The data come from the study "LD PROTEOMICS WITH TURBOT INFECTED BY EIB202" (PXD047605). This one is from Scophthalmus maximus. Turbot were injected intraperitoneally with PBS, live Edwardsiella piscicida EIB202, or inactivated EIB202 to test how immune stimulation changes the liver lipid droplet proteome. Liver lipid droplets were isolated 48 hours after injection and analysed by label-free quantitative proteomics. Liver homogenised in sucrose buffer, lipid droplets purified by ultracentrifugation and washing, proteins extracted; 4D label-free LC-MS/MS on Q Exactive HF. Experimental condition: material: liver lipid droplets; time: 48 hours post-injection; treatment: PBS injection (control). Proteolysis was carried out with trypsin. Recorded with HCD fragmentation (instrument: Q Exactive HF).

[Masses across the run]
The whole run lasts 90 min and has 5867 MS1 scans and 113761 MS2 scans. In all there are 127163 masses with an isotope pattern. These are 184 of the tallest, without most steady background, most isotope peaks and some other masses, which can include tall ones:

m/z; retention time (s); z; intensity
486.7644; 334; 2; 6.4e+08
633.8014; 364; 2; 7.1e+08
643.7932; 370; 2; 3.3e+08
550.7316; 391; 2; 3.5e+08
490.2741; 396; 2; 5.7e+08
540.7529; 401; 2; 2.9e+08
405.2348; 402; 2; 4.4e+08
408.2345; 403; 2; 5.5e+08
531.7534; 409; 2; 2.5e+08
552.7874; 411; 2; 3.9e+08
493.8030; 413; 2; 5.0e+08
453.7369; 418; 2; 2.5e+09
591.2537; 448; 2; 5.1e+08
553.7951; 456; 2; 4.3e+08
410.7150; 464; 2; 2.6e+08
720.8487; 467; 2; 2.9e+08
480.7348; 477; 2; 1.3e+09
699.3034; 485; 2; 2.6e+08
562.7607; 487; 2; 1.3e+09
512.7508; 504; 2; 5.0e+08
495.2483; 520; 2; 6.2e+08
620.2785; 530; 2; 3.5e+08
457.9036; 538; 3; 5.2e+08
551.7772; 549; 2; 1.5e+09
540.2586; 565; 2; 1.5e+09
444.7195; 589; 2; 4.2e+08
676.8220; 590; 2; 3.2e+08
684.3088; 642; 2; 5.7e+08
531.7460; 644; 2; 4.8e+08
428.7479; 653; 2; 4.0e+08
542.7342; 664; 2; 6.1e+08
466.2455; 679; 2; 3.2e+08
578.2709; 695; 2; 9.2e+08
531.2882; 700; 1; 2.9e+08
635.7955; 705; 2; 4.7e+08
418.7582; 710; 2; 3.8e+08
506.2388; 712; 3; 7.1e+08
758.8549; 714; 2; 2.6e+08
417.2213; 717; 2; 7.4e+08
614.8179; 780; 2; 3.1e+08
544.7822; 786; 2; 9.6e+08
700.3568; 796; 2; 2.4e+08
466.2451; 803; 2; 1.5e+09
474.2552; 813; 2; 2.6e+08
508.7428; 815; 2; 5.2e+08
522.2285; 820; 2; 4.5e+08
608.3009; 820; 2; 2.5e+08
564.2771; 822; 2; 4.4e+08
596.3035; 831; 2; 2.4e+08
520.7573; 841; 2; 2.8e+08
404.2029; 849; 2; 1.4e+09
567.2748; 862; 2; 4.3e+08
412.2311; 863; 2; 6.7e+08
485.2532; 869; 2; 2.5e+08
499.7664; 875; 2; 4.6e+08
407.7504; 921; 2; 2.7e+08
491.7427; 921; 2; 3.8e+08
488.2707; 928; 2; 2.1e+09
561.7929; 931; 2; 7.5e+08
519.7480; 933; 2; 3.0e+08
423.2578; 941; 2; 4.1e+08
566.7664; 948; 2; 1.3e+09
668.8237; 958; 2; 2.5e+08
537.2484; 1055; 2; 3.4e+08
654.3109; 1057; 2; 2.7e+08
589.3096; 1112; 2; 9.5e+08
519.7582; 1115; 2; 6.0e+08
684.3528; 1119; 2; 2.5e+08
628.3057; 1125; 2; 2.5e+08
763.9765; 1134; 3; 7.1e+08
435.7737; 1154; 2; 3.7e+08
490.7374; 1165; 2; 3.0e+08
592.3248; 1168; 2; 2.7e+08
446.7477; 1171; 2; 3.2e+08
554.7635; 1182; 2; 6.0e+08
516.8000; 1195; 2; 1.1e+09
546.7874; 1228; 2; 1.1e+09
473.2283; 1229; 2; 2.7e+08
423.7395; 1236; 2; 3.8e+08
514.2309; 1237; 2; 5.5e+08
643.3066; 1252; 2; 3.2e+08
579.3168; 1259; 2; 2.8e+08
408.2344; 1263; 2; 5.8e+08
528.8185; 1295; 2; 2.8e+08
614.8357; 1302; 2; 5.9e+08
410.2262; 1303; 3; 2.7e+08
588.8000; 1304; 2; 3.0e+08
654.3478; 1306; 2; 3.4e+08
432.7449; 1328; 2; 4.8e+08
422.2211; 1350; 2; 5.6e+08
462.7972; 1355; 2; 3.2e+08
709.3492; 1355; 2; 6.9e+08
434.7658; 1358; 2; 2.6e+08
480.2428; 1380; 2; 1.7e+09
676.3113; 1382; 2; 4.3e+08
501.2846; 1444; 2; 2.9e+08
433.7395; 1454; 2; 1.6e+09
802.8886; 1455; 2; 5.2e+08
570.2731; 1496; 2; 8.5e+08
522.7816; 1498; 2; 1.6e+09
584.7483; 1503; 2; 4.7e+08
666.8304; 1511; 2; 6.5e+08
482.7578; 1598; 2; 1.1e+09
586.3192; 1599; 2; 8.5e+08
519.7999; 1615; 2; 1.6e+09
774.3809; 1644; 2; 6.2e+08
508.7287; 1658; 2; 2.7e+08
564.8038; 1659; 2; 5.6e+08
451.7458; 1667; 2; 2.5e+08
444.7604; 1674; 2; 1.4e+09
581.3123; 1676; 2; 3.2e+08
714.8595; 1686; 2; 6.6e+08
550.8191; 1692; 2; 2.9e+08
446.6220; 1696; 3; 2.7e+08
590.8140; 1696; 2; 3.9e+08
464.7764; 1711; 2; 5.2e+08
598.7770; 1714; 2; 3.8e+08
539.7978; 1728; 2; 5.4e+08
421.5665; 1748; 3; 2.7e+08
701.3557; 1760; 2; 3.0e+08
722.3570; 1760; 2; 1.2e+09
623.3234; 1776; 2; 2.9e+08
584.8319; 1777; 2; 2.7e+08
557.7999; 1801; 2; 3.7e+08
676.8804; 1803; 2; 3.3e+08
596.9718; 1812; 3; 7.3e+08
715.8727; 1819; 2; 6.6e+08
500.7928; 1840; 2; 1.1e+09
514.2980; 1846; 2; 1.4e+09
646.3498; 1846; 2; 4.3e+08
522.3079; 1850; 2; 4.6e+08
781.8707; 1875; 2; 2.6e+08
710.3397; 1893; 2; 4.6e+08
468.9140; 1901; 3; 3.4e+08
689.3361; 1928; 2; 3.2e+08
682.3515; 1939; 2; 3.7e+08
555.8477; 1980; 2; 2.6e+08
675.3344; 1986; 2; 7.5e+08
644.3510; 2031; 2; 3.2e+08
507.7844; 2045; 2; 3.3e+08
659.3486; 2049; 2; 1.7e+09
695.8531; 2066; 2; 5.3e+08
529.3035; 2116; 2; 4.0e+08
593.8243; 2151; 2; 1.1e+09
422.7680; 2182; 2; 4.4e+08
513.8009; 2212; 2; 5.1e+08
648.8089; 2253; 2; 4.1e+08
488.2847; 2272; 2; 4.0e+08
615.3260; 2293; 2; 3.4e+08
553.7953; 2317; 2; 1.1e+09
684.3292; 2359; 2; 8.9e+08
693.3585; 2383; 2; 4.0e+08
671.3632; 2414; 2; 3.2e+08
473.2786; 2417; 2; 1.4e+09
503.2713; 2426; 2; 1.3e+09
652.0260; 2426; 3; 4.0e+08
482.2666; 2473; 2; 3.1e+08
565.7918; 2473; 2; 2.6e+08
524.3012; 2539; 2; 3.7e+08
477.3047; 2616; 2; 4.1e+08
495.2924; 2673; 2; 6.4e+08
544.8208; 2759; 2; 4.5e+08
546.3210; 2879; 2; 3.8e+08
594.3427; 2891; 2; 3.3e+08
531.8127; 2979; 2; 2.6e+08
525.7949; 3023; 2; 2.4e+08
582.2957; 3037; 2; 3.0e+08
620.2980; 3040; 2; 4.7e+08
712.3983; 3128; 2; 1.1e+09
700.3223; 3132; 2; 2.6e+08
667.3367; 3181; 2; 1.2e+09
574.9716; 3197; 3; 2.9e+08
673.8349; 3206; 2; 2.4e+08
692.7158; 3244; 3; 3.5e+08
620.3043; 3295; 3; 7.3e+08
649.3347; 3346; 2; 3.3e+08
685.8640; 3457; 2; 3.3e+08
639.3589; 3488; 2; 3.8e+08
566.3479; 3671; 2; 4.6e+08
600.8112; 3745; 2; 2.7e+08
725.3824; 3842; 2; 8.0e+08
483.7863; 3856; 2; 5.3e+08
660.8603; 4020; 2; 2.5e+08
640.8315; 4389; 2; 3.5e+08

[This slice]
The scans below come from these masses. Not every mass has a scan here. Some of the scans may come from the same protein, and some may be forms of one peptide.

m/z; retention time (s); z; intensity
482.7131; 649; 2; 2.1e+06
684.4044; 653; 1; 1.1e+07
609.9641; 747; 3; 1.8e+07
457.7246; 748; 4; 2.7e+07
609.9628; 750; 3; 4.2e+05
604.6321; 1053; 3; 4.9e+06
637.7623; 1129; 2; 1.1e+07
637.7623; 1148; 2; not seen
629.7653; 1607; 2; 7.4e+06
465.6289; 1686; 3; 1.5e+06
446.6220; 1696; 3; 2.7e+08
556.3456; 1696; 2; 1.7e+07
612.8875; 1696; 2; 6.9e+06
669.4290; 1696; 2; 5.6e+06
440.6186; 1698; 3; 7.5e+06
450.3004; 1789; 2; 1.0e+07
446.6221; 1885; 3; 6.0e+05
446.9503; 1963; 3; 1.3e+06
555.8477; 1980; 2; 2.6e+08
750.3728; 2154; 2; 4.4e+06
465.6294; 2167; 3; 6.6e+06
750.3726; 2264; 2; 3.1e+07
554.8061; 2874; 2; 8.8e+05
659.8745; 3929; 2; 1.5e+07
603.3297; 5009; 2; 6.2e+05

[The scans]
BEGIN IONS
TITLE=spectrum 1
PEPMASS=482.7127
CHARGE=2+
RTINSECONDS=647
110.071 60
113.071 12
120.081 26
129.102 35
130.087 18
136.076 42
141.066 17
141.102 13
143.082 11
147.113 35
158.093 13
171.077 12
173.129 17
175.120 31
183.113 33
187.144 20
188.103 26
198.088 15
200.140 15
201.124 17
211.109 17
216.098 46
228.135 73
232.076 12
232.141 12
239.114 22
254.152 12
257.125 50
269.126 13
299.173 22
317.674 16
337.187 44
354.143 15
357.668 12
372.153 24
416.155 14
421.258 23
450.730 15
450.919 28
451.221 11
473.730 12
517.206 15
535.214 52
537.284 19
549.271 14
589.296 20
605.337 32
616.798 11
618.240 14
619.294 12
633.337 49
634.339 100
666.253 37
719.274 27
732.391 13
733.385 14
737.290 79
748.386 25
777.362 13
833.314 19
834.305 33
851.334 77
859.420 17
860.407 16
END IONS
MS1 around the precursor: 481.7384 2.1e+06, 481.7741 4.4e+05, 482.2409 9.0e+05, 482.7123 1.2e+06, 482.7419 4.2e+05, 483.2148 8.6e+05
Assignments: 257.125 y2, 372.153 y3, 535.214 y4, 666.253 y5, 737.290 y6, 851.334 y7, 228.135 b2, 299.173 b3, 239.114 y2-H2O, 354.143 y3-H2O, 517.206 y4-H2O, 719.274 y6-H2O, 833.314 y7-H2O, 834.305 y7-NH3, 211.109 b2-NH3, 200.140 a2, 416.155 YDH internal, 110.071 immonium H, 136.076 immonium Y
Ranked matches:
1. INAMYDHT (confidence 0.99)
Source protein: Flavin-containing monooxygenase (SMAX5B_017607, A0A2U9C3Z0)

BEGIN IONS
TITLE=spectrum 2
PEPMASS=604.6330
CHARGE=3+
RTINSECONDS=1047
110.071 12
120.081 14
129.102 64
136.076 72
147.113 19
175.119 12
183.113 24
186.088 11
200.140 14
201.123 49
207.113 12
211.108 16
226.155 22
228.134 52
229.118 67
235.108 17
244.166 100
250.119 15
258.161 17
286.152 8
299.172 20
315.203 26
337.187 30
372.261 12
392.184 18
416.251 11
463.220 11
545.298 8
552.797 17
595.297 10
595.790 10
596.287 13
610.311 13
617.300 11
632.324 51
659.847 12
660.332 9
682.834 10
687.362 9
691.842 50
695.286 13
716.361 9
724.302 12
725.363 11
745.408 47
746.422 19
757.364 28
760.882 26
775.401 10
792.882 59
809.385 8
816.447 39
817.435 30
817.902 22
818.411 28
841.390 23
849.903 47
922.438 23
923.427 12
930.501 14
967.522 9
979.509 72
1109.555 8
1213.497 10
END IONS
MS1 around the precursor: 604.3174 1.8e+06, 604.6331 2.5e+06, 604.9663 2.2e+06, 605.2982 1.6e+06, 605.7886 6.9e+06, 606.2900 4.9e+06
Assignments: 147.113 y1, 244.166 y2, 372.261 y3, 967.522 y8, 552.797 y9 2+, 610.311 y10 2+, 691.842 y11 2+, 757.364 y12 2+, 792.882 y13 2+, 849.903 y14 2+, 228.134 b2, 299.172 b3, 129.102 y1-H2O, 226.155 y2-H2O, 659.847 y11-CH4SO 2+, 682.834 y11-H2O 2+, 725.363 y12-CH4SO 2+, 760.882 y13-CH4SO 2+, 817.902 y14-CH4SO 2+, 841.390 y14-NH3 2+, 211.108 b2-NH3, 200.140 a2, 110.071 immonium H, 136.076 immonium Y, 818.411 y14-CH4SO 2+ iso1
Ranked matches:
1. INAMYDHTM[Oxidation]YALKPK (confidence 0.99)
Source protein: Flavin-containing monooxygenase (SMAX5B_017607, A0A2U9C3Z0)

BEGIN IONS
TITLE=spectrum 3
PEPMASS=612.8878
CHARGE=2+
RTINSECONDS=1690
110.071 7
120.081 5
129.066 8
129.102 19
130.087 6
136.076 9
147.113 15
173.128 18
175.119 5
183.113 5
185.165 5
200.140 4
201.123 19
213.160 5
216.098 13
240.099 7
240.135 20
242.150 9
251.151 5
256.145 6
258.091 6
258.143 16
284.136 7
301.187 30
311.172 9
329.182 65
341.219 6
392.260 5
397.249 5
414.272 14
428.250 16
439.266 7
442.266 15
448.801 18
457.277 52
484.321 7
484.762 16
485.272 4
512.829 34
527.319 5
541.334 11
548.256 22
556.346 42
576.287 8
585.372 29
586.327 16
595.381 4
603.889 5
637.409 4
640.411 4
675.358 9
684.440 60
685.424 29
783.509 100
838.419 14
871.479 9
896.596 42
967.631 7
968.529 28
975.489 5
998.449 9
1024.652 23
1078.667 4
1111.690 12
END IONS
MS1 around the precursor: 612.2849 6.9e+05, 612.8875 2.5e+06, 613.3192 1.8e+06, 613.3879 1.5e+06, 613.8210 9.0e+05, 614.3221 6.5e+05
Assignments: 147.113 y1, 457.277 y4, 585.372 y5, 684.440 y6, 783.509 y7, 392.260 y7 2+, 896.596 y8, 448.801 y8 2+, 967.631 y9, 484.321 y9 2+, 1024.652 y10, 512.829 y10 2+, 1111.690 y11, 556.346 y11 2+, 201.123 b2, 258.143 b3, 329.182 b4, 442.266 b5, 541.334 b6, 1078.667 b11, 129.102 y1-H2O, 130.087 y1-NH3, 439.266 y4-H2O, 183.113 b2-H2O, 240.135 b3-H2O, 311.172 b4-H2O, 173.128 a2, 301.187 a4, 414.272 a5, 129.066 GA internal, 185.165 IV-CO internal, 213.160 IV internal, 216.098 SGA internal, 242.150 GAI internal, 341.219 GAIV internal
Ranked matches:
1. LSGAIVVKPNVK (confidence 0.99)
Source protein: Flavin-containing monooxygenase (SMAX5B_017607, A0A2U9C3Z0)

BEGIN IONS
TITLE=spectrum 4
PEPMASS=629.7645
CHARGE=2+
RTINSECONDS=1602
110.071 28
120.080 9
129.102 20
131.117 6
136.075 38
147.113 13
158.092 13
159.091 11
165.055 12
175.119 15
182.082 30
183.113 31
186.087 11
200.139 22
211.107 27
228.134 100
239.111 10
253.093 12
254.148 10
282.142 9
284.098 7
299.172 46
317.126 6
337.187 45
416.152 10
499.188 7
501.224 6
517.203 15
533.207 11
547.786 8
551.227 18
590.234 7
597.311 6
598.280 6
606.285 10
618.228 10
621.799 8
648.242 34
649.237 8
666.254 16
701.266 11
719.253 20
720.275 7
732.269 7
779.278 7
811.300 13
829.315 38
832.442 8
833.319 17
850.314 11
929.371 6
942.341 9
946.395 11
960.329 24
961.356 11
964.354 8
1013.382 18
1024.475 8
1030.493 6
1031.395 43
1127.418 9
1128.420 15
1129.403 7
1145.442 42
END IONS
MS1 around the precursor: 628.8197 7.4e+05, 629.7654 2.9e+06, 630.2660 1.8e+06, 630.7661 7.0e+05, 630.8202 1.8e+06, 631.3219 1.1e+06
Compared with scan 1, this peptide measures about 294.10 Da heavier. Recurring here: scan 1's b2 and b3. Moved by the same mass: that scan's y2 to 551.227 (y4 here), y3 to 666.254 (y5 here), y4 to 829.315 (y6 here), y6 to 1031.395 (y8 here), y7 to 1145.442 (y9 here).
Assignments: 182.082 y1, 551.227 y4, 666.254 y5, 829.315 y6, 1031.395 y8, 1145.442 y9, 228.134 b2, 299.172 b3, 946.395 b8, 648.242 y5-H2O, 811.300 y6-H2O, 942.341 y7-H2O, 1013.382 y8-H2O, 1127.418 y9-H2O, 1128.420 y9-NH3, 211.107 b2-NH3, 282.142 b3-NH3, 929.371 b8-NH3, 200.139 a2, 158.092 NA-CO internal, 186.087 NA internal, 239.111 HT internal, 253.093 DH internal, 317.126 NAM internal, 517.203 YDHT internal, 110.071 immonium H, 136.075 immonium Y
Ranked matches:
1. INAMYDHTMY (confidence 0.99)
Source protein: Flavin-containing monooxygenase (SMAX5B_017607, A0A2U9C3Z0)

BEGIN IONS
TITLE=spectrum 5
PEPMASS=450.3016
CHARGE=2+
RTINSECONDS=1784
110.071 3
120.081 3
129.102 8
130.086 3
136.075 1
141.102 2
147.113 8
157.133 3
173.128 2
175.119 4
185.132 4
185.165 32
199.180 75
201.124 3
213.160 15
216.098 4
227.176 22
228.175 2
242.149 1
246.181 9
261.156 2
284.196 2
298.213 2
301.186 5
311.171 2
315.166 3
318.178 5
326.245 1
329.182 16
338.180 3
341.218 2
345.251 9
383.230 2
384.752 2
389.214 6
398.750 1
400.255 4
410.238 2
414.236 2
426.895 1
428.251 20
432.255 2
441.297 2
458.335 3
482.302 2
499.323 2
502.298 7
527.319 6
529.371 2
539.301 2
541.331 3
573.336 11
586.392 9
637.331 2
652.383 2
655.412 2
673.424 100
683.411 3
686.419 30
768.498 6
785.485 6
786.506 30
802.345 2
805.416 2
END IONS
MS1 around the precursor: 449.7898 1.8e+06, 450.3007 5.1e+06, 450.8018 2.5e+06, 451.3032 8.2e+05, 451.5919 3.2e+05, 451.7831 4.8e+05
Assignments: 147.113 y1, 246.181 y2, 345.251 y3, 458.335 y4, 529.371 y5, 586.392 y6, 673.424 y7, 786.506 y8, 227.176 b2, 129.102 y1-H2O, 130.086 y1-NH3, 655.412 y7-H2O, 768.498 y8-H2O, 384.752 y8-H2O 2+, 199.180 a2, 441.297 precursor-H2O 2+, 173.128 LS-CO internal, 185.165 IV-CO internal, 201.124 LS internal, 213.160 IV internal, 216.098 SGA internal, 242.149 GAI internal, 284.196 AIV internal, 329.182 LSGA internal, 341.218 GAIV internal
Ranked matches:
1. ILSGAIVVK (confidence 0.99)
Source protein: Flavin-containing monooxygenase (SMAX5B_017607, A0A2U9C3Z0)

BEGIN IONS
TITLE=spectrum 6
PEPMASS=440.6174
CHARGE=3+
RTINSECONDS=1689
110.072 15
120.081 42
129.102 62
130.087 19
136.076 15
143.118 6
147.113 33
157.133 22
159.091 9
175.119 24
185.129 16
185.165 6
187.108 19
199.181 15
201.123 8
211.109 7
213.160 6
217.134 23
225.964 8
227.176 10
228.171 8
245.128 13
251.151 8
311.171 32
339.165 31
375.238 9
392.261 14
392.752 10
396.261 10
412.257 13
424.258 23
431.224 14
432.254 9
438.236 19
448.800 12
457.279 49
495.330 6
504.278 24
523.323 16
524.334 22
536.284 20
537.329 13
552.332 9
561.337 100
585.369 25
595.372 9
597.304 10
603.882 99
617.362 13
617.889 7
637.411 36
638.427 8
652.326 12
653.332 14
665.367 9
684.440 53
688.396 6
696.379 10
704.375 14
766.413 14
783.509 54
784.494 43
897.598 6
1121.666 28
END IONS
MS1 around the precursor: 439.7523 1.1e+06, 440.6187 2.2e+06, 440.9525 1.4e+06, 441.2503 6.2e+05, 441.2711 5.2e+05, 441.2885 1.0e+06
Relative to scan 3, the neutral mass is about 95.07 Da heavier. Shared peaks include scan 3's y1, y4, y5, y6, y7, y7 2+ and y8 2+. Shifted by that mass, divided by the ion's charge: scan 3's b4 to 424.258 (b5 here), y11 2+ to 603.882 (y12 2+ here).
Assignments: 147.113 y1, 457.279 y4, 585.369 y5, 684.440 y6, 783.509 y7, 392.261 y7 2+, 448.800 y8 2+, 603.882 y12 2+, 227.176 b2, 424.258 b5, 129.102 y1-H2O, 130.087 y1-NH3, 228.171 y2-H2O, 595.372 y12-NH3 2+, 199.181 a2, 396.261 a5, 311.171 PNV internal
Ranked matches:
1. ILS[Dehydrated]GAIVVKPNVK (confidence 0.85)
Source protein: Flavin-containing monooxygenase (SMAX5B_017607, A0A2U9C3Z0)

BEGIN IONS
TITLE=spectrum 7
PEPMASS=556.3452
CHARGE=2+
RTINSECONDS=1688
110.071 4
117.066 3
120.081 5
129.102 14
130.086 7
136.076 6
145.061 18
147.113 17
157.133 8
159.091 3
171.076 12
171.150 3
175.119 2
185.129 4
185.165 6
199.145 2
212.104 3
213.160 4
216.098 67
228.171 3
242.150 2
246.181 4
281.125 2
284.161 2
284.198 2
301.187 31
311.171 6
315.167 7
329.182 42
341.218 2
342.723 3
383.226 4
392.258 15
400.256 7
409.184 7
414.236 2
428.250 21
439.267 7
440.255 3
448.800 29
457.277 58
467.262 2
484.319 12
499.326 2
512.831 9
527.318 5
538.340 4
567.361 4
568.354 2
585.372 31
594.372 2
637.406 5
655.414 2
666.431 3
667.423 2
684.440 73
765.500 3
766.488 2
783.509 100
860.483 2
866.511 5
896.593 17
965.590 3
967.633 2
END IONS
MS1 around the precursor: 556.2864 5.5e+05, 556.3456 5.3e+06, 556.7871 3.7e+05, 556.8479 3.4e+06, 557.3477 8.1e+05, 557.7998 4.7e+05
Against scan 3, the neutral mass is about 113.09 Da lighter. The two peak together, so the shorter may have broken off the longer in the ion source. Recurring here: that scan's y6, y7, y7 2+, y8, y8 2+, y9, y9 2+ and y10 2+. Moved by the same mass: that scan's b3 to 145.061 (b2 here), b4 to 216.098 (b3 here), b5 to 329.182 (b4 here), b6 to 428.250 (b5 here).
Assignments: 147.113 y1, 246.181 y2, 457.277 y4, 585.372 y5, 684.440 y6, 342.723 y6 2+, 783.509 y7, 392.258 y7 2+, 896.593 y8, 448.800 y8 2+, 967.633 y9, 484.319 y9 2+, 512.831 y10 2+, 145.061 b2, 216.098 b3, 329.182 b4, 428.250 b5, 527.318 b6, 655.414 b7, 866.511 b9, 129.102 y1-H2O, 130.086 y1-NH3, 228.171 y2-H2O, 439.267 y4-H2O, 440.255 y4-NH3, 766.488 y7-NH3, 311.171 b4-H2O, 637.406 b7-H2O, 117.066 a2, 301.187 a4, 400.256 a5, 499.326 a6, 157.133 AI-CO internal, 171.150 VV-CO internal, 185.129 AI internal, 185.165 IV-CO internal, 199.145 VV internal, 212.104 PN internal, 213.160 IV internal, 242.150 GAI internal, 284.198 AIV internal, 341.218 GAIV internal
Ranked matches:
1. SGAIVVKPNVK (confidence 0.99)
Source protein: Flavin-containing monooxygenase (SMAX5B_017607, A0A2U9C3Z0)

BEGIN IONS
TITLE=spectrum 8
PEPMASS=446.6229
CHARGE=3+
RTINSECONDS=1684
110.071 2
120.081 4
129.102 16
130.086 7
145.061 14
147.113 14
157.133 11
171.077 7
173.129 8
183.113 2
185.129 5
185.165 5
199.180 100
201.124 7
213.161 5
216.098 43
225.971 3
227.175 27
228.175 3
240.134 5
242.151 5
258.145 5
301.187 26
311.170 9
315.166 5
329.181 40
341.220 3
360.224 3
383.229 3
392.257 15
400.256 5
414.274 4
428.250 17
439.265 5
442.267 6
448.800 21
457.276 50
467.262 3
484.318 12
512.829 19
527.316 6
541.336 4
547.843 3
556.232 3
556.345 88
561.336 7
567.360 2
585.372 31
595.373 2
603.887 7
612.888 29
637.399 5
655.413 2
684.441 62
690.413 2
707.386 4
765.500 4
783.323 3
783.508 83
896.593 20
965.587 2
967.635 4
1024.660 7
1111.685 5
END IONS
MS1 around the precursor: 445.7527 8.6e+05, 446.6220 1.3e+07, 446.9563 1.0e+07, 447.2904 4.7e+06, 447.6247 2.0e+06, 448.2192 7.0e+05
Compared with scan 6, the neutral mass is about 18.02 Da heavier. Shared peaks include that scan's b2, y1, y4, y5, y6, y7, y7 2+ and y8 2+. Shifted by that mass, divided by the ion's charge: that scan's b5 to 442.267, y12 2+ to 612.888.
Assignments: 147.113 y1, 360.224 y3, 457.276 y4, 585.372 y5, 684.441 y6, 783.508 y7, 392.257 y7 2+, 896.593 y8, 448.800 y8 2+, 967.635 y9, 484.318 y9 2+, 1024.660 y10, 512.829 y10 2+, 1111.685 y11, 556.345 y11 2+, 612.888 y12 2+, 227.175 b2, 442.267 b5, 129.102 y1-H2O, 130.086 y1-NH3, 439.265 y4-H2O, 603.887 y12-H2O 2+, 199.180 a2, 414.274 a5, 145.061 SG internal, 157.133 AI-CO internal, 173.129 LS-CO internal, 183.113 LS-H2O internal, 185.129 AI internal, 185.165 IV-CO internal, 201.124 LS internal, 213.161 IV internal, 216.098 SGA internal, 240.134 LSG-H2O internal, 242.151 GAI internal, 258.145 LSG internal, 311.170 PNV internal, 329.181 LSGA internal, 341.220 GAIV internal
Ranked matches:
1. ILSGAIVVKPNVK (confidence 0.99)
Source protein: Flavin-containing monooxygenase (SMAX5B_017607, A0A2U9C3Z0)

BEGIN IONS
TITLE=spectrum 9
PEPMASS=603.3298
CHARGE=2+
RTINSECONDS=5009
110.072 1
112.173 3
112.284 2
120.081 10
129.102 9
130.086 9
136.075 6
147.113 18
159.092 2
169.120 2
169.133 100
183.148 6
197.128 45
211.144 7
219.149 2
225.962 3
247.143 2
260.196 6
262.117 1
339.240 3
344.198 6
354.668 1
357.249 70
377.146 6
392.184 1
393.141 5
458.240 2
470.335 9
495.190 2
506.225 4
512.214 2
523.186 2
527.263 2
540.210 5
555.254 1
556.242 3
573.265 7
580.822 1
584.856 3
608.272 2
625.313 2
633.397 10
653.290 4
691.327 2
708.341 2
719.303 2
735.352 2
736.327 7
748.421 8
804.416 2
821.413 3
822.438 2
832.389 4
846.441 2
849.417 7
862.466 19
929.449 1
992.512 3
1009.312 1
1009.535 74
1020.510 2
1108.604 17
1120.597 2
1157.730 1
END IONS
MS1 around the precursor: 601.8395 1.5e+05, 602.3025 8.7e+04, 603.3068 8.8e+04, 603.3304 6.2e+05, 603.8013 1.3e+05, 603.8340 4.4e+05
Assignments: 147.113 y1, 260.196 y2, 357.249 y3, 470.335 y4, 633.397 y5, 748.421 y6, 862.466 y7, 1009.535 y8, 1108.604 y9, 197.128 b2, 344.198 b3, 458.240 b4, 573.265 b5, 736.327 b6, 849.417 b7, 129.102 y1-H2O, 130.086 y1-NH3, 339.240 y3-H2O, 992.512 y8-NH3, 555.254 b5-H2O, 556.242 b5-NH3, 719.303 b6-NH3, 832.389 b7-NH3, 169.133 a2, 821.413 a7, 183.148 LP-CO internal, 211.144 LP internal, 219.149 VF-CO internal, 247.143 VF internal, 262.117 FN internal, 377.146 FND internal, 392.184 DYL internal, 393.141 NDY internal, 506.225 NDYL internal, 540.210 FNDY internal, 120.081 immonium F, 136.075 immonium Y
Ranked matches:
1. PVFNDYLPLK (confidence 0.99)
Source protein: Flavin-containing monooxygenase (SMAX5B_017607, A0A2U9C3Z0)

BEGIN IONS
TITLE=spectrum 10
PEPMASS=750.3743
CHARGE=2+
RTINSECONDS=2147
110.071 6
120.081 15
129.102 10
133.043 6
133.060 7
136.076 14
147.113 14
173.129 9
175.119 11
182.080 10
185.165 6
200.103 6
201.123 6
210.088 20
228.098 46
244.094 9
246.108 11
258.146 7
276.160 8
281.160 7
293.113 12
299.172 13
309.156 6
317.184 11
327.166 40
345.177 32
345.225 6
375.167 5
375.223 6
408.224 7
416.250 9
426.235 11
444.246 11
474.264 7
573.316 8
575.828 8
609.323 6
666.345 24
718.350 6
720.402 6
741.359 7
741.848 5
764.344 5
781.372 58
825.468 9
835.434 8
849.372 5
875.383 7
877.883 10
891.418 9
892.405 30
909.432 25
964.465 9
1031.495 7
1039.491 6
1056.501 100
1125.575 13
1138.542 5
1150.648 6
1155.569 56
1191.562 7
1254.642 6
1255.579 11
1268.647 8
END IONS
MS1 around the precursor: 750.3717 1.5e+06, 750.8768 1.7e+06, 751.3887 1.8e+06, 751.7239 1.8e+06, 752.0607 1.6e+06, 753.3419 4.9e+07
Assignments: 147.113 y1, 375.223 y3, 609.323 y5, 666.345 y6, 781.372 y7, 909.432 y8, 1056.501 y9, 1155.569 y10, 1254.642 y11, 246.108 b3, 345.177 b4, 444.246 b5, 891.418 b9, 129.102 y1-H2O, 258.146 y2-H2O, 764.344 y7-NH3, 892.405 y8-NH3, 1138.542 y10-NH3, 228.098 b3-H2O, 327.166 b4-H2O, 426.235 b5-H2O, 317.184 a4, 416.250 a5, 741.359 precursor-H2O 2+, 173.129 TV-CO internal, 201.123 TV internal, 244.094 QD internal, 120.081 immonium F
Ranked matches:
1. GSTVVFQDGSFVEK (confidence 0.99)
Source protein: Flavin-containing monooxygenase (SMAX5B_017607, A0A2U9C3Z0)

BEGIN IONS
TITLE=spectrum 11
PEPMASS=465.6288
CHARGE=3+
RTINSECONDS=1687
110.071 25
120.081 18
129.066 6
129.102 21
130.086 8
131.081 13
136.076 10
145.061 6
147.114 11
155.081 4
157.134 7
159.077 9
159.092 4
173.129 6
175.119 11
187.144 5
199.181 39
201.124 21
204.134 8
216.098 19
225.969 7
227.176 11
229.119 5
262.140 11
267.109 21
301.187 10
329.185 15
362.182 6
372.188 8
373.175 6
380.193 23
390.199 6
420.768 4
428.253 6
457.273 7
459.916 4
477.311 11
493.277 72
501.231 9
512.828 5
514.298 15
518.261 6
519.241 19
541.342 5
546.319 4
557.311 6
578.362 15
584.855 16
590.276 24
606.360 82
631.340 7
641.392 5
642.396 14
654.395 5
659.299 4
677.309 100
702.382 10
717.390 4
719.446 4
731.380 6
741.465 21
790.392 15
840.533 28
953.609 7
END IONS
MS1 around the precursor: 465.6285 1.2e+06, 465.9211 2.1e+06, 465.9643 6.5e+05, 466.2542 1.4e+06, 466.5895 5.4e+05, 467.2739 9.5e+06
Against scan 8, this peptide measures about 57.02 Da heavier. Recurring here: scan 8's b2, y1 and y4. Moved by the same mass, divided by the ion's charge: that scan's y5 to 642.396, y6 to 741.465, y7 to 840.533, y7 2+ to 420.768, y8 to 953.609.
Assignments: 147.114 y1, 457.273 y4, 642.396 y5, 741.465 y6, 840.533 y7, 420.768 y7 2+, 953.609 y8, 477.311 y8 2+, 512.828 y9 2+, 541.342 y10 2+, 584.855 y11 2+, 641.392 y12 2+, 227.176 b2, 129.102 y1-H2O, 130.086 y1-NH3, 199.181 a2, 216.098 SGA internal, 329.185 LSGA internal
Ranked matches:
1. ILSGAIVVK[Carbamidomethyl]PNVK (confidence 0.55)
Source protein: Flavin-containing monooxygenase (SMAX5B_017607, A0A2U9C3Z0), if the peptide is right

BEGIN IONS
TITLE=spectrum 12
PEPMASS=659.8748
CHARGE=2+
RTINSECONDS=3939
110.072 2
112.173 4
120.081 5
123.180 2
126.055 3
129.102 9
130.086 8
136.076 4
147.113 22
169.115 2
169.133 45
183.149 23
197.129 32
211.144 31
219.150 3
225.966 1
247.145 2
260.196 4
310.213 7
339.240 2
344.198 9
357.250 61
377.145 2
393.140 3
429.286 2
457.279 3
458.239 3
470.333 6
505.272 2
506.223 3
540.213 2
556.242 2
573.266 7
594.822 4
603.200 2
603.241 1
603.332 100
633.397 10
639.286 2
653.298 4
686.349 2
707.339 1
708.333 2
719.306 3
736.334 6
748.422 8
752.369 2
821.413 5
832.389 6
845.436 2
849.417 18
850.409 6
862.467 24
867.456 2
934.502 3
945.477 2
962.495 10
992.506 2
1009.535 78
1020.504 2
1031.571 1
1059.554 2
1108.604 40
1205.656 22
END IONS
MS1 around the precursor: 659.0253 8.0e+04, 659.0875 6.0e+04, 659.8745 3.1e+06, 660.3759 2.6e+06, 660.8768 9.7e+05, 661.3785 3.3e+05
Compared with scan 9, this peptide measures about 113.09 Da heavier. Recurring here: that scan's y2, y3, y4, y5, y6, y7, y8 and y9. Moved by the same mass: that scan's b2 to 310.213 (b3 here), b3 to 457.279 (b4 here), b5 to 686.349 (b6 here), b6 to 849.417 (b7 here), b7 to 962.495 (b8 here).
Assignments: 147.113 y1, 260.196 y2, 357.250 y3, 470.333 y4, 633.397 y5, 748.422 y6, 862.467 y7, 1009.535 y8, 505.272 y8 2+, 1108.604 y9, 1205.656 y10, 603.332 y10 2+, 211.144 b2, 310.213 b3, 457.279 b4, 686.349 b6, 849.417 b7, 962.495 b8, 1059.554 b9, 129.102 y1-H2O, 130.086 y1-NH3, 339.240 y3-H2O, 845.436 y7-NH3, 992.506 y8-NH3, 594.822 y10-NH3 2+, 832.389 b7-NH3, 945.477 b8-NH3, 183.149 a2, 429.286 a4, 934.502 a8, 169.133 PV-CO internal, 197.129 PV internal, 219.150 VF-CO internal, 247.145 VF internal, 344.198 PVF internal, 377.145 FND internal, 393.140 NDY internal, 458.239 PVFN internal, 506.223 NDYL internal, 540.213 FNDY internal, 573.266 PVFND internal, 736.334 PVFNDY internal, 120.081 immonium F, 136.076 immonium Y
Ranked matches:
1. IPVFNDYLPLK (confidence 0.99)
Source protein: Flavin-containing monooxygenase (SMAX5B_017607, A0A2U9C3Z0)

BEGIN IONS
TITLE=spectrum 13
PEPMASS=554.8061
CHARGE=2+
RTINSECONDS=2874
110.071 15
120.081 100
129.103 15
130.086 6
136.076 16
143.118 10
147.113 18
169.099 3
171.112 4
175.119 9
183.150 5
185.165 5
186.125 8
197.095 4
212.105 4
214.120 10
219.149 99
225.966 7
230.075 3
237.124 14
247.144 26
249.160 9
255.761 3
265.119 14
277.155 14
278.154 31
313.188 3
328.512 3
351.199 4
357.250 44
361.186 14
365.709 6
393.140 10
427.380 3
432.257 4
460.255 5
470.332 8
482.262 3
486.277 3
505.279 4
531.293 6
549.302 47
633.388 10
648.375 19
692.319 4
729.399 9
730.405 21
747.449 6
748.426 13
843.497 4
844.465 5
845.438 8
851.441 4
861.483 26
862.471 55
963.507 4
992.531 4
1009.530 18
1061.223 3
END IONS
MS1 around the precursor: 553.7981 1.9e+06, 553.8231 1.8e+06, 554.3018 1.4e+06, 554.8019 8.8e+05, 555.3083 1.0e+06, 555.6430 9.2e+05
Against scan 9, the neutral mass is about 97.05 Da lighter. The peaks in common include scan 9's y1, y3, y4, y5, y6, y7 and y8. Moved by the same mass: scan 9's b3 to 247.144 (b2 here), b4 to 361.186 (b3 here).
Assignments: 147.113 y1, 357.250 y3, 470.332 y4, 633.388 y5, 748.426 y6, 862.471 y7, 1009.530 y8, 505.279 y8 2+, 247.144 b2, 361.186 b3, 129.103 y1-H2O, 130.086 y1-NH3, 730.405 y6-H2O, 365.709 y6-H2O 2+, 844.465 y7-H2O, 845.438 y7-NH3, 219.149 a2, 230.075 ND internal, 249.160 YL-CO internal, 277.155 YL internal, 393.140 NDY internal, 120.081 immonium F, 136.076 immonium Y
Ranked matches:
1. VFNDYLPLK (confidence 0.99)
Source protein: Flavin-containing monooxygenase (SMAX5B_017607, A0A2U9C3Z0)

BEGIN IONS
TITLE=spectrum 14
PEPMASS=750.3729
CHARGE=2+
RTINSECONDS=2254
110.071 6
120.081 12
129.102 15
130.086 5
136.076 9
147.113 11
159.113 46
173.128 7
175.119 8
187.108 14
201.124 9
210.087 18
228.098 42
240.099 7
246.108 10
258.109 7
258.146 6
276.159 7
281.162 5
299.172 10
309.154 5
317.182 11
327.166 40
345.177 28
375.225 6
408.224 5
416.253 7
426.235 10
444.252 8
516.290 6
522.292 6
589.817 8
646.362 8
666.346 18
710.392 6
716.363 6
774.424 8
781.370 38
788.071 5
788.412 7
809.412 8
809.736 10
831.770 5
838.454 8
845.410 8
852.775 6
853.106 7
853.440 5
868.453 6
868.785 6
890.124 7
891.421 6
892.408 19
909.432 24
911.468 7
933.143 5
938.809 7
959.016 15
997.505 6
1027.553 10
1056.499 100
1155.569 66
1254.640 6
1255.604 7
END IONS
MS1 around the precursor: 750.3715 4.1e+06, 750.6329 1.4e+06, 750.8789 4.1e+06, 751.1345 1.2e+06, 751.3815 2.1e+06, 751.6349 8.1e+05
Same precursor as scan 10, but 2 min later. Shared peaks include scan 10's y1, y3, y6, y7, y8, y9, y10 and y11.
Assignments: 147.113 y1, 375.225 y3, 522.292 y4, 666.346 y6, 781.370 y7, 909.432 y8, 1056.499 y9, 1155.569 y10, 1254.640 y11, 246.108 b3, 345.177 b4, 891.421 b9, 129.102 y1-H2O, 130.086 y1-NH3, 258.146 y2-H2O, 892.408 y8-NH3, 228.098 b3-H2O, 327.166 b4-H2O, 426.235 b5-H2O, 317.182 a4, 173.128 TV-CO internal, 201.124 TV internal, 120.081 immonium F
Ranked matches:
1. GSTVVFQDGSFVEK (confidence 0.99)
Source protein: Flavin-containing monooxygenase (SMAX5B_017607, A0A2U9C3Z0)

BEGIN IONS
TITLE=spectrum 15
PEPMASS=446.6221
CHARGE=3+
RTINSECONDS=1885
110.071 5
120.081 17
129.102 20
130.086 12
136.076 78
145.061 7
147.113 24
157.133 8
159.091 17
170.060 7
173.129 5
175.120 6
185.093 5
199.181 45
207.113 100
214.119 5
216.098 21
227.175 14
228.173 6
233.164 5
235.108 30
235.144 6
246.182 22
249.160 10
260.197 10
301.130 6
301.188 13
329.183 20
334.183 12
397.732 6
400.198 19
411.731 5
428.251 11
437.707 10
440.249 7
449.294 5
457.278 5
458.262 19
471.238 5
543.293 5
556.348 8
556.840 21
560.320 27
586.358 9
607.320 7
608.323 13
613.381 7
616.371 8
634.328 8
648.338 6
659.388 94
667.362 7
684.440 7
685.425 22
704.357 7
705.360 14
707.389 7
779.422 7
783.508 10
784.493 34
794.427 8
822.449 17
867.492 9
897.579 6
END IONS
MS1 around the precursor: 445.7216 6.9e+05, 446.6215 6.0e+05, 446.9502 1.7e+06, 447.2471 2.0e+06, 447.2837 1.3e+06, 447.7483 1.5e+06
Same precursor as scan 8, but 3 min later. The peaks in common include scan 8's b2, y1, y4, y6, y7 and y11 2+.
Assignments: 147.113 y1, 246.182 y2, 457.278 y4, 684.440 y6, 783.508 y7, 556.348 y11 2+, 227.175 b2, 129.102 y1-H2O, 130.086 y1-NH3, 440.249 y4-NH3, 199.181 a2
Ranked matches:
1. ILSGAIVVKPNVK (confidence 0.99)
Source protein: Flavin-containing monooxygenase (SMAX5B_017607, A0A2U9C3Z0)

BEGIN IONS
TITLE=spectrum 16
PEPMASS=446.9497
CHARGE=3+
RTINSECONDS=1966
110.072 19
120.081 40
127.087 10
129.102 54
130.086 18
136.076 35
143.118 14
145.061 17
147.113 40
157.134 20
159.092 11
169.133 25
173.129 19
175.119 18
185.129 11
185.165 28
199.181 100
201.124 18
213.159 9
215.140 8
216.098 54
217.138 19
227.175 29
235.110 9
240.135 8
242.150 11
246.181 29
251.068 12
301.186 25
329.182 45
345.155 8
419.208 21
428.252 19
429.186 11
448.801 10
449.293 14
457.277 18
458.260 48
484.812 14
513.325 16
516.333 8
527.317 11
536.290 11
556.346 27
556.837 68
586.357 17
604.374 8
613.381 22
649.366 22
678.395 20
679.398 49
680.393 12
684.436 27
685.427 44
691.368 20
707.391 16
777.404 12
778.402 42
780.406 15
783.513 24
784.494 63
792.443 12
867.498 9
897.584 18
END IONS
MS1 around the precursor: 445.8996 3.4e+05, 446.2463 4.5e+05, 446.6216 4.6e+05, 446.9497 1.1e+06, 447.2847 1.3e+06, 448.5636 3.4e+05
Relative to scan 8, the neutral mass is about 0.98 Da heavier. The peaks in common include that scan's b2 and y1. Moved by the same mass: scan 8's y4 to 458.260, y5 to 586.357, y6 to 685.427, y7 to 784.494, y8 to 897.584.
Assignments: 147.113 y1, 246.181 y2, 458.260 y4, 586.357 y5, 685.427 y6, 784.494 y7, 897.584 y8, 449.293 y8 2+, 484.812 y9 2+, 513.325 y10 2+, 556.837 y11 2+, 613.381 y12 2+, 227.175 b2, 129.102 y1-H2O, 130.086 y1-NH3, 604.374 y12-H2O 2+, 199.181 a2, 216.098 SGA internal, 242.150 GAI internal, 329.182 LSGA internal
Ranked matches:
1. ILSGAIVVKPN[Deamidated]VK (confidence 0.98)
Source protein: Flavin-containing monooxygenase (SMAX5B_017607, A0A2U9C3Z0)

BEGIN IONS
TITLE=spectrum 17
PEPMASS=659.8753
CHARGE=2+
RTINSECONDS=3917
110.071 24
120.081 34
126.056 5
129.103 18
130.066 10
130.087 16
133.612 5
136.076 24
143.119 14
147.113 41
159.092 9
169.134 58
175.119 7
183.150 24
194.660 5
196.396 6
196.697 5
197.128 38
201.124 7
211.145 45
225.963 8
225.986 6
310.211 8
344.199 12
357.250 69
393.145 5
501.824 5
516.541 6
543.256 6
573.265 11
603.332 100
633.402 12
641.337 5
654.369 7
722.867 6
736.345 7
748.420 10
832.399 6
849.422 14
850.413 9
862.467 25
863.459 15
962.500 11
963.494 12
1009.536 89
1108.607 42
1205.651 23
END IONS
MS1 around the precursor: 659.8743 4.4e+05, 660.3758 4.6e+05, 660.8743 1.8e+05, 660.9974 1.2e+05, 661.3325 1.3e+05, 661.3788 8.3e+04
Same precursor as scan 12 and at about the same time. The peaks in common include that scan's y3, y5, y6, y7, y8, y9, y10 and y10 2+.
Assignments: 147.113 y1, 357.250 y3, 633.402 y5, 748.420 y6, 862.467 y7, 1009.536 y8, 1108.607 y9, 1205.651 y10, 603.332 y10 2+, 211.145 b2, 310.211 b3, 849.422 b7, 962.500 b8, 129.103 y1-H2O, 130.087 y1-NH3, 832.399 b7-NH3, 183.150 a2, 169.134 PV-CO internal, 197.128 PV internal, 344.199 PVF internal, 573.265 PVFND internal, 120.081 immonium F, 136.076 immonium Y
Ranked matches:
1. IPVFNDYLPLK (confidence 0.99)
Source protein: Flavin-containing monooxygenase (SMAX5B_017607, A0A2U9C3Z0)

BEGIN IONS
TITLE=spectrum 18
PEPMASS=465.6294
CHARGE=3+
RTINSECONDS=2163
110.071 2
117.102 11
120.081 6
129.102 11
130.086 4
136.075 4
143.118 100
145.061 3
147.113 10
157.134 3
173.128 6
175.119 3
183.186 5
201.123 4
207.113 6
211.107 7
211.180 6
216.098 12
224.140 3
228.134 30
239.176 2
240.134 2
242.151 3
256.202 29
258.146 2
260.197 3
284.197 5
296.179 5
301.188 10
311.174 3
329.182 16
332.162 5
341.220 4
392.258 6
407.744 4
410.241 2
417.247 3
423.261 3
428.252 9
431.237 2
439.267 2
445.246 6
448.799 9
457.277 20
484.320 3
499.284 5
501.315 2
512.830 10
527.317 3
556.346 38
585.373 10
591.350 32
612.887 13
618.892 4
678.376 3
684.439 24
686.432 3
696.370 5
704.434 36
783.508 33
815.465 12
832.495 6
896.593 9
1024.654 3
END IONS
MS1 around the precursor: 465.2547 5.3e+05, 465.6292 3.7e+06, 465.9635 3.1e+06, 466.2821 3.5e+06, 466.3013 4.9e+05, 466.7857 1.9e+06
Compared with scan 8, the neutral mass is about 57.02 Da heavier. Shared peaks include that scan's y7 2+, y8, y8 2+, y9 2+, y10, y10 2+, y11 2+ and y12 2+. Shifted by that mass: scan 8's b2 to 284.197, b5 to 499.284.
Assignments: 147.113 y1, 457.277 y4, 585.373 y5, 684.439 y6, 783.508 y7, 392.258 y7 2+, 896.593 y8, 448.799 y8 2+, 484.320 y9 2+, 1024.654 y10, 512.830 y10 2+, 556.346 y11 2+, 612.887 y12 2+, 284.197 b2, 428.252 b4, 499.284 b5, 129.102 y1-H2O, 130.086 y1-NH3, 439.267 y4-H2O, 410.241 b4-H2O, 143.118 a1, 256.202 a2, 145.061 SG internal, 173.128 LS-CO internal, 201.123 LS internal, 216.098 SGA internal, 240.134 LSG-H2O internal, 242.151 GAI internal, 258.146 LSG internal, 311.174 PNV internal, 329.182 LSGA internal, 341.220 GAIV internal
Ranked matches:
1. [Carbamidomethyl]-ILSGAIVVKPNVK (confidence 0.85)
Source protein: Flavin-containing monooxygenase (SMAX5B_017607, A0A2U9C3Z0)

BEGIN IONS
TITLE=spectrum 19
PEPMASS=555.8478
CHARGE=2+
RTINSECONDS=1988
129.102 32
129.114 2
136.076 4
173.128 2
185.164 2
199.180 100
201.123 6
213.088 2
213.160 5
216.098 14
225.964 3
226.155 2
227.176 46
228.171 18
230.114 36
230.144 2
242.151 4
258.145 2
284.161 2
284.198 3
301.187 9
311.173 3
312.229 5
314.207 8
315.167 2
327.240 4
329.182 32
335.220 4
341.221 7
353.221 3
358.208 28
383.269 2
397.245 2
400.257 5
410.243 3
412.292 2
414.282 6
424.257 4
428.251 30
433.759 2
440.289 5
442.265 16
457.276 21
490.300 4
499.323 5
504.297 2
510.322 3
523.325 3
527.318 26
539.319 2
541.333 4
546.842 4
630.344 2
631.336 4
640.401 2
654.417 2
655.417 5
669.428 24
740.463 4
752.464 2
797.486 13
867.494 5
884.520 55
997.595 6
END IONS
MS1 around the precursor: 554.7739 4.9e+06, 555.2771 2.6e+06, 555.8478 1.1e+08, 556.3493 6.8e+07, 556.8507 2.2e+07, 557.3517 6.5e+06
Against scan 5, this peptide measures about 211.09 Da heavier. Recurring here: scan 5's b2. Shifted by that mass: scan 5's y1 to 358.208 (y3 here), y2 to 457.276 (y4 here), y4 to 669.428 (y6 here), y5 to 740.463 (y7 here), y6 to 797.486 (y8 here).
Assignments: 230.114 y2, 358.208 y3, 457.276 y4, 669.428 y6, 335.220 y6 2+, 740.463 y7, 797.486 y8, 884.520 y9, 997.595 y10, 227.176 b2, 314.207 b3, 442.265 b5, 654.417 b7, 213.088 y2-NH3, 539.319 y5-NH3, 867.494 y9-NH3, 433.759 y9-H2O 2+, 490.300 y10-H2O 2+, 353.221 b4-H2O, 424.257 b5-H2O, 199.180 a2, 546.842 precursor-H2O 2+, 173.128 LS-CO internal, 185.164 IV-CO internal, 201.123 LS internal, 213.160 IV internal, 216.098 SGA internal, 226.155 KP internal, 228.171 VK internal, 242.151 GAI internal, 258.145 LSG internal, 284.198 AIV internal, 312.229 IVV internal, 327.240 VVK internal, 329.182 LSGA internal, 341.221 GAIV internal
Ranked matches:
1. ILSGAIVVKPN (confidence 0.99)
Source protein: Flavin-containing monooxygenase (SMAX5B_017607, A0A2U9C3Z0)

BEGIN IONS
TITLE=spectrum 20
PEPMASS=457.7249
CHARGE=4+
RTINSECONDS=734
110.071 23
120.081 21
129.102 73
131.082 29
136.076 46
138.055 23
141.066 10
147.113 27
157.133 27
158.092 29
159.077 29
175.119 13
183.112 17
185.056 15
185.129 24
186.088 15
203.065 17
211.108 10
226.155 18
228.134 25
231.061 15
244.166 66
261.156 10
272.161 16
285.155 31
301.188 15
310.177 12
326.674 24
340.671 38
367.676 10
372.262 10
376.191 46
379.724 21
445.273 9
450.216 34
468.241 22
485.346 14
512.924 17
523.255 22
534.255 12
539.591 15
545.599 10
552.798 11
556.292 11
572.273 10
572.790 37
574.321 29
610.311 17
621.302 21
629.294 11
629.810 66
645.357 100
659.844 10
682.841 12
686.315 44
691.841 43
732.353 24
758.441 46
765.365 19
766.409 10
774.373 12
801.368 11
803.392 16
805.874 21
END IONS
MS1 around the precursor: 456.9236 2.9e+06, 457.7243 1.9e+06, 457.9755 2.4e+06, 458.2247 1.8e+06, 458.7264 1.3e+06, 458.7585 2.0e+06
Against scan 2, the neutral mass is about 15.99 Da heavier. Shared peaks include scan 2's b2, y1, y2, y3, y9 2+, y10 2+ and y11 2+. Shifted by that mass, divided by the ion's charge: scan 2's y12 2+ to 765.365.
Assignments: 147.113 y1, 244.166 y2, 372.262 y3, 485.346 y4, 552.798 y9 2+, 610.311 y10 2+, 691.841 y11 2+, 765.365 y12 2+, 534.255 y13 3+, 572.273 y14 3+, 228.134 b2, 129.102 y1-H2O, 226.155 y2-H2O, 659.844 y11-CH4SO 2+, 682.841 y11-H2O 2+, 211.108 b2-NH3, 110.071 immonium H, 136.076 immonium Y
Ranked matches:
1. INAM[Oxidation]YDHTM[Oxidation]YALKPK (confidence 0.99)
Source protein: Flavin-containing monooxygenase (SMAX5B_017607, A0A2U9C3Z0)

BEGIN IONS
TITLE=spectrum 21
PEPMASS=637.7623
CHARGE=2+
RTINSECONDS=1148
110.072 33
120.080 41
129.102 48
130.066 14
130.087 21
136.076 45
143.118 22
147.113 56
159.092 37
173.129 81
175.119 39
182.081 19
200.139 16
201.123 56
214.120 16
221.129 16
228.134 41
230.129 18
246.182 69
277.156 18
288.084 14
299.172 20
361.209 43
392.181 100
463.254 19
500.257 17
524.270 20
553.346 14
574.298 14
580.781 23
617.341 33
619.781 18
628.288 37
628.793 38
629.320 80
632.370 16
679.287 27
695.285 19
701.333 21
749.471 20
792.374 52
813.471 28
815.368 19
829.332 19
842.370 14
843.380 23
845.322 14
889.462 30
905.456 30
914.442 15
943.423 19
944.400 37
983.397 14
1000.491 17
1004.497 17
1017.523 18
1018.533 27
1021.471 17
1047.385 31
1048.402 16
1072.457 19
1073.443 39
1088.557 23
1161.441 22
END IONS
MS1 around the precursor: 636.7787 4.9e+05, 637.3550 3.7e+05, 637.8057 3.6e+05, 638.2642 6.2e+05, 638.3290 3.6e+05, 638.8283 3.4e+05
Assignments: 182.081 y1, 829.332 y6, 1047.385 y8, 1161.441 y9, 228.134 b2, 299.172 b3, 983.397 y8-CH4SO, 944.400 b8-H2O, 200.139 a2, 110.072 immonium H, 136.076 immonium Y
Ranked matches:
1. INAM[Oxidation]YDHTMY (confidence 0.45)
2. INAMYDHTM[Oxidation]Y (confidence 0.20)
Too few site-determining ions to place the modification firmly.
Source protein: Flavin-containing monooxygenase (SMAX5B_017607, A0A2U9C3Z0), if the peptide is right

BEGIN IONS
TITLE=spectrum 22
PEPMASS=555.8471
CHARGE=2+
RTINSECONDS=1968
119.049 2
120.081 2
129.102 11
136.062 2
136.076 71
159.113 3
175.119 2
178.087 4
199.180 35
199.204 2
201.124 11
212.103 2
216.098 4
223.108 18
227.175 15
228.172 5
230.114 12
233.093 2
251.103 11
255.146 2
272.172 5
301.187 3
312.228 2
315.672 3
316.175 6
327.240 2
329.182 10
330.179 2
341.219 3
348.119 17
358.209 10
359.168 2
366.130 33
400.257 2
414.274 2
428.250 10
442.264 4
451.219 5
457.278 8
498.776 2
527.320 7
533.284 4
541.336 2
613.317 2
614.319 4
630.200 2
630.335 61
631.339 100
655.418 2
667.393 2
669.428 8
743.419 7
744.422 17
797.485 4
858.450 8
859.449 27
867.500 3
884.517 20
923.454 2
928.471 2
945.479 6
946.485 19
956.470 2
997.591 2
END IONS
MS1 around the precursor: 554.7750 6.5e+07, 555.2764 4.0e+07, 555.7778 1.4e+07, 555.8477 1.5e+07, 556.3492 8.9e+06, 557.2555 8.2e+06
Same precursor as scan 19 and at about the same time. Recurring here: scan 19's b5, y2, y3, y4, y6, y8, y9 and y10.
Assignments: 230.114 y2, 358.209 y3, 457.278 y4, 669.428 y6, 797.485 y8, 884.517 y9, 997.591 y10, 227.175 b2, 442.264 b5, 212.103 y2-H2O, 867.500 y9-NH3, 199.180 a2
Ranked matches:
1. ILSGAIVVKPN (confidence 0.99)
Source protein: Flavin-containing monooxygenase (SMAX5B_017607, A0A2U9C3Z0)

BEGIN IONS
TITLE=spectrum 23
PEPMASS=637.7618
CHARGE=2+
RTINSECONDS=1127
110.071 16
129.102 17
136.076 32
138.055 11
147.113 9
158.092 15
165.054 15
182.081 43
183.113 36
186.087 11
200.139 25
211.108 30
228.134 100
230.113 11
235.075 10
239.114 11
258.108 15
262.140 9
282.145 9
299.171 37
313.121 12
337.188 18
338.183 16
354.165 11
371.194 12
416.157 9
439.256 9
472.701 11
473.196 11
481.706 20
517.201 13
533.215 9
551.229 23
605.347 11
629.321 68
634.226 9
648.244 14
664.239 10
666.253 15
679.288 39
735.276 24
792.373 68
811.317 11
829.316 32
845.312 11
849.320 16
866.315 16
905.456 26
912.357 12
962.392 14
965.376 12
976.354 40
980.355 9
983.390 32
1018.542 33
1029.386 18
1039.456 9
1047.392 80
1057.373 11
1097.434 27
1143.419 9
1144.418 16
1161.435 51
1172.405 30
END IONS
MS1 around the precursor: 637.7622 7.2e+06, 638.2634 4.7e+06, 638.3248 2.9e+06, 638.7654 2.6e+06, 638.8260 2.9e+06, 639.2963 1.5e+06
Compared with scan 4, this peptide measures about 15.99 Da heavier. The peaks in common include that scan's b2, b3, y1, y4, y5 and y6. Shifted by that mass: that scan's y8 to 1047.392, y9 to 1161.435.
Assignments: 182.081 y1, 313.121 y2, 551.229 y4, 666.253 y5, 829.316 y6, 976.354 y7, 1047.392 y8, 1161.435 y9, 228.134 b2, 299.171 b3, 481.706 b8 2+, 533.215 y4-H2O, 648.244 y5-H2O, 912.357 y7-CH4SO, 983.390 y8-CH4SO, 1029.386 y8-H2O, 1097.434 y9-CH4SO, 1143.419 y9-H2O, 211.108 b2-NH3, 282.145 b3-NH3, 472.701 b8-H2O 2+, 473.196 b8-NH3 2+, 200.139 a2, 158.092 NA-CO internal, 186.087 NA internal, 239.114 HT internal, 416.157 YDH internal, 517.201 YDHT internal, 110.071 immonium H, 136.076 immonium Y
Ranked matches:
1. INAM[Oxidation]YDHTMY (confidence 0.99)
Source protein: Flavin-containing monooxygenase (SMAX5B_017607, A0A2U9C3Z0)

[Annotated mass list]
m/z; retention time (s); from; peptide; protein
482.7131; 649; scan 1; INAMYDHT; Flavin-containing monooxygenase (A0A2U9C3Z0)
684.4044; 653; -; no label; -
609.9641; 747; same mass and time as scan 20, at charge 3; INAM[Oxidation]YDHTM[Oxidation]YALKPK; Flavin-containing monooxygenase (A0A2U9C3Z0)
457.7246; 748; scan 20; INAM[Oxidation]YDHTM[Oxidation]YALKPK; Flavin-containing monooxygenase (A0A2U9C3Z0)
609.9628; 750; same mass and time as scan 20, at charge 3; INAM[Oxidation]YDHTM[Oxidation]YALKPK; Flavin-containing monooxygenase (A0A2U9C3Z0)
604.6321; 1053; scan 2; INAMYDHTM[Oxidation]YALKPK; Flavin-containing monooxygenase (A0A2U9C3Z0)
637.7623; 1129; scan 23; INAM[Oxidation]YDHTMY; Flavin-containing monooxygenase (A0A2U9C3Z0)
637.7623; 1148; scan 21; INAM[Oxidation]YDHTMY (only a guess); Flavin-containing monooxygenase (A0A2U9C3Z0), if the peptide is right
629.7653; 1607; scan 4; INAMYDHTMY; Flavin-containing monooxygenase (A0A2U9C3Z0)
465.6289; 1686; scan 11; ILSGAIVVK[Carbamidomethyl]PNVK (uncertain); Flavin-containing monooxygenase (A0A2U9C3Z0), if the peptide is right
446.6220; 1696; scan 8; ILSGAIVVKPNVK; Flavin-containing monooxygenase (A0A2U9C3Z0)
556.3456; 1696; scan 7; SGAIVVKPNVK; Flavin-containing monooxygenase (A0A2U9C3Z0)
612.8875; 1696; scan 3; LSGAIVVKPNVK; Flavin-containing monooxygenase (A0A2U9C3Z0)
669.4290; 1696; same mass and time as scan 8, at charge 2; ILSGAIVVKPNVK; Flavin-containing monooxygenase (A0A2U9C3Z0)
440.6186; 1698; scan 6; ILS[Dehydrated]GAIVVKPNVK; Flavin-containing monooxygenase (A0A2U9C3Z0)
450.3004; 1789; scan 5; ILSGAIVVK; Flavin-containing monooxygenase (A0A2U9C3Z0)
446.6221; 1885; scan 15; ILSGAIVVKPNVK; Flavin-containing monooxygenase (A0A2U9C3Z0)
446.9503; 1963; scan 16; ILSGAIVVKPN[Deamidated]VK; Flavin-containing monooxygenase (A0A2U9C3Z0)
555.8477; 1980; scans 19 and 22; ILSGAIVVKPN; Flavin-containing monooxygenase (A0A2U9C3Z0)
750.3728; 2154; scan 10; GSTVVFQDGSFVEK; Flavin-containing monooxygenase (A0A2U9C3Z0)
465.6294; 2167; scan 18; [Carbamidomethyl]-ILSGAIVVKPNVK; Flavin-containing monooxygenase (A0A2U9C3Z0)
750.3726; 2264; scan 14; GSTVVFQDGSFVEK; Flavin-containing monooxygenase (A0A2U9C3Z0)
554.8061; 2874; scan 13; VFNDYLPLK; Flavin-containing monooxygenase (A0A2U9C3Z0)
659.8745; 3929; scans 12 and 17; IPVFNDYLPLK; Flavin-containing monooxygenase (A0A2U9C3Z0)
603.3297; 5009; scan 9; PVFNDYLPLK; Flavin-containing monooxygenase (A0A2U9C3Z0)

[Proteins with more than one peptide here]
- Scans 1, 2, 3, 4, 5, 6, 7, 8, 9, 10, 12, 13, 14, 15, 16, 17, 18, 19, 20, 22 and 23: 12 peptides of Flavin-containing monooxygenase (SMAX5B_017607, A0A2U9C3Z0). These scans cover residues 548-562, 569-592 and 596-609 of its 840 residues. Scans 11 and 21 may belong here too.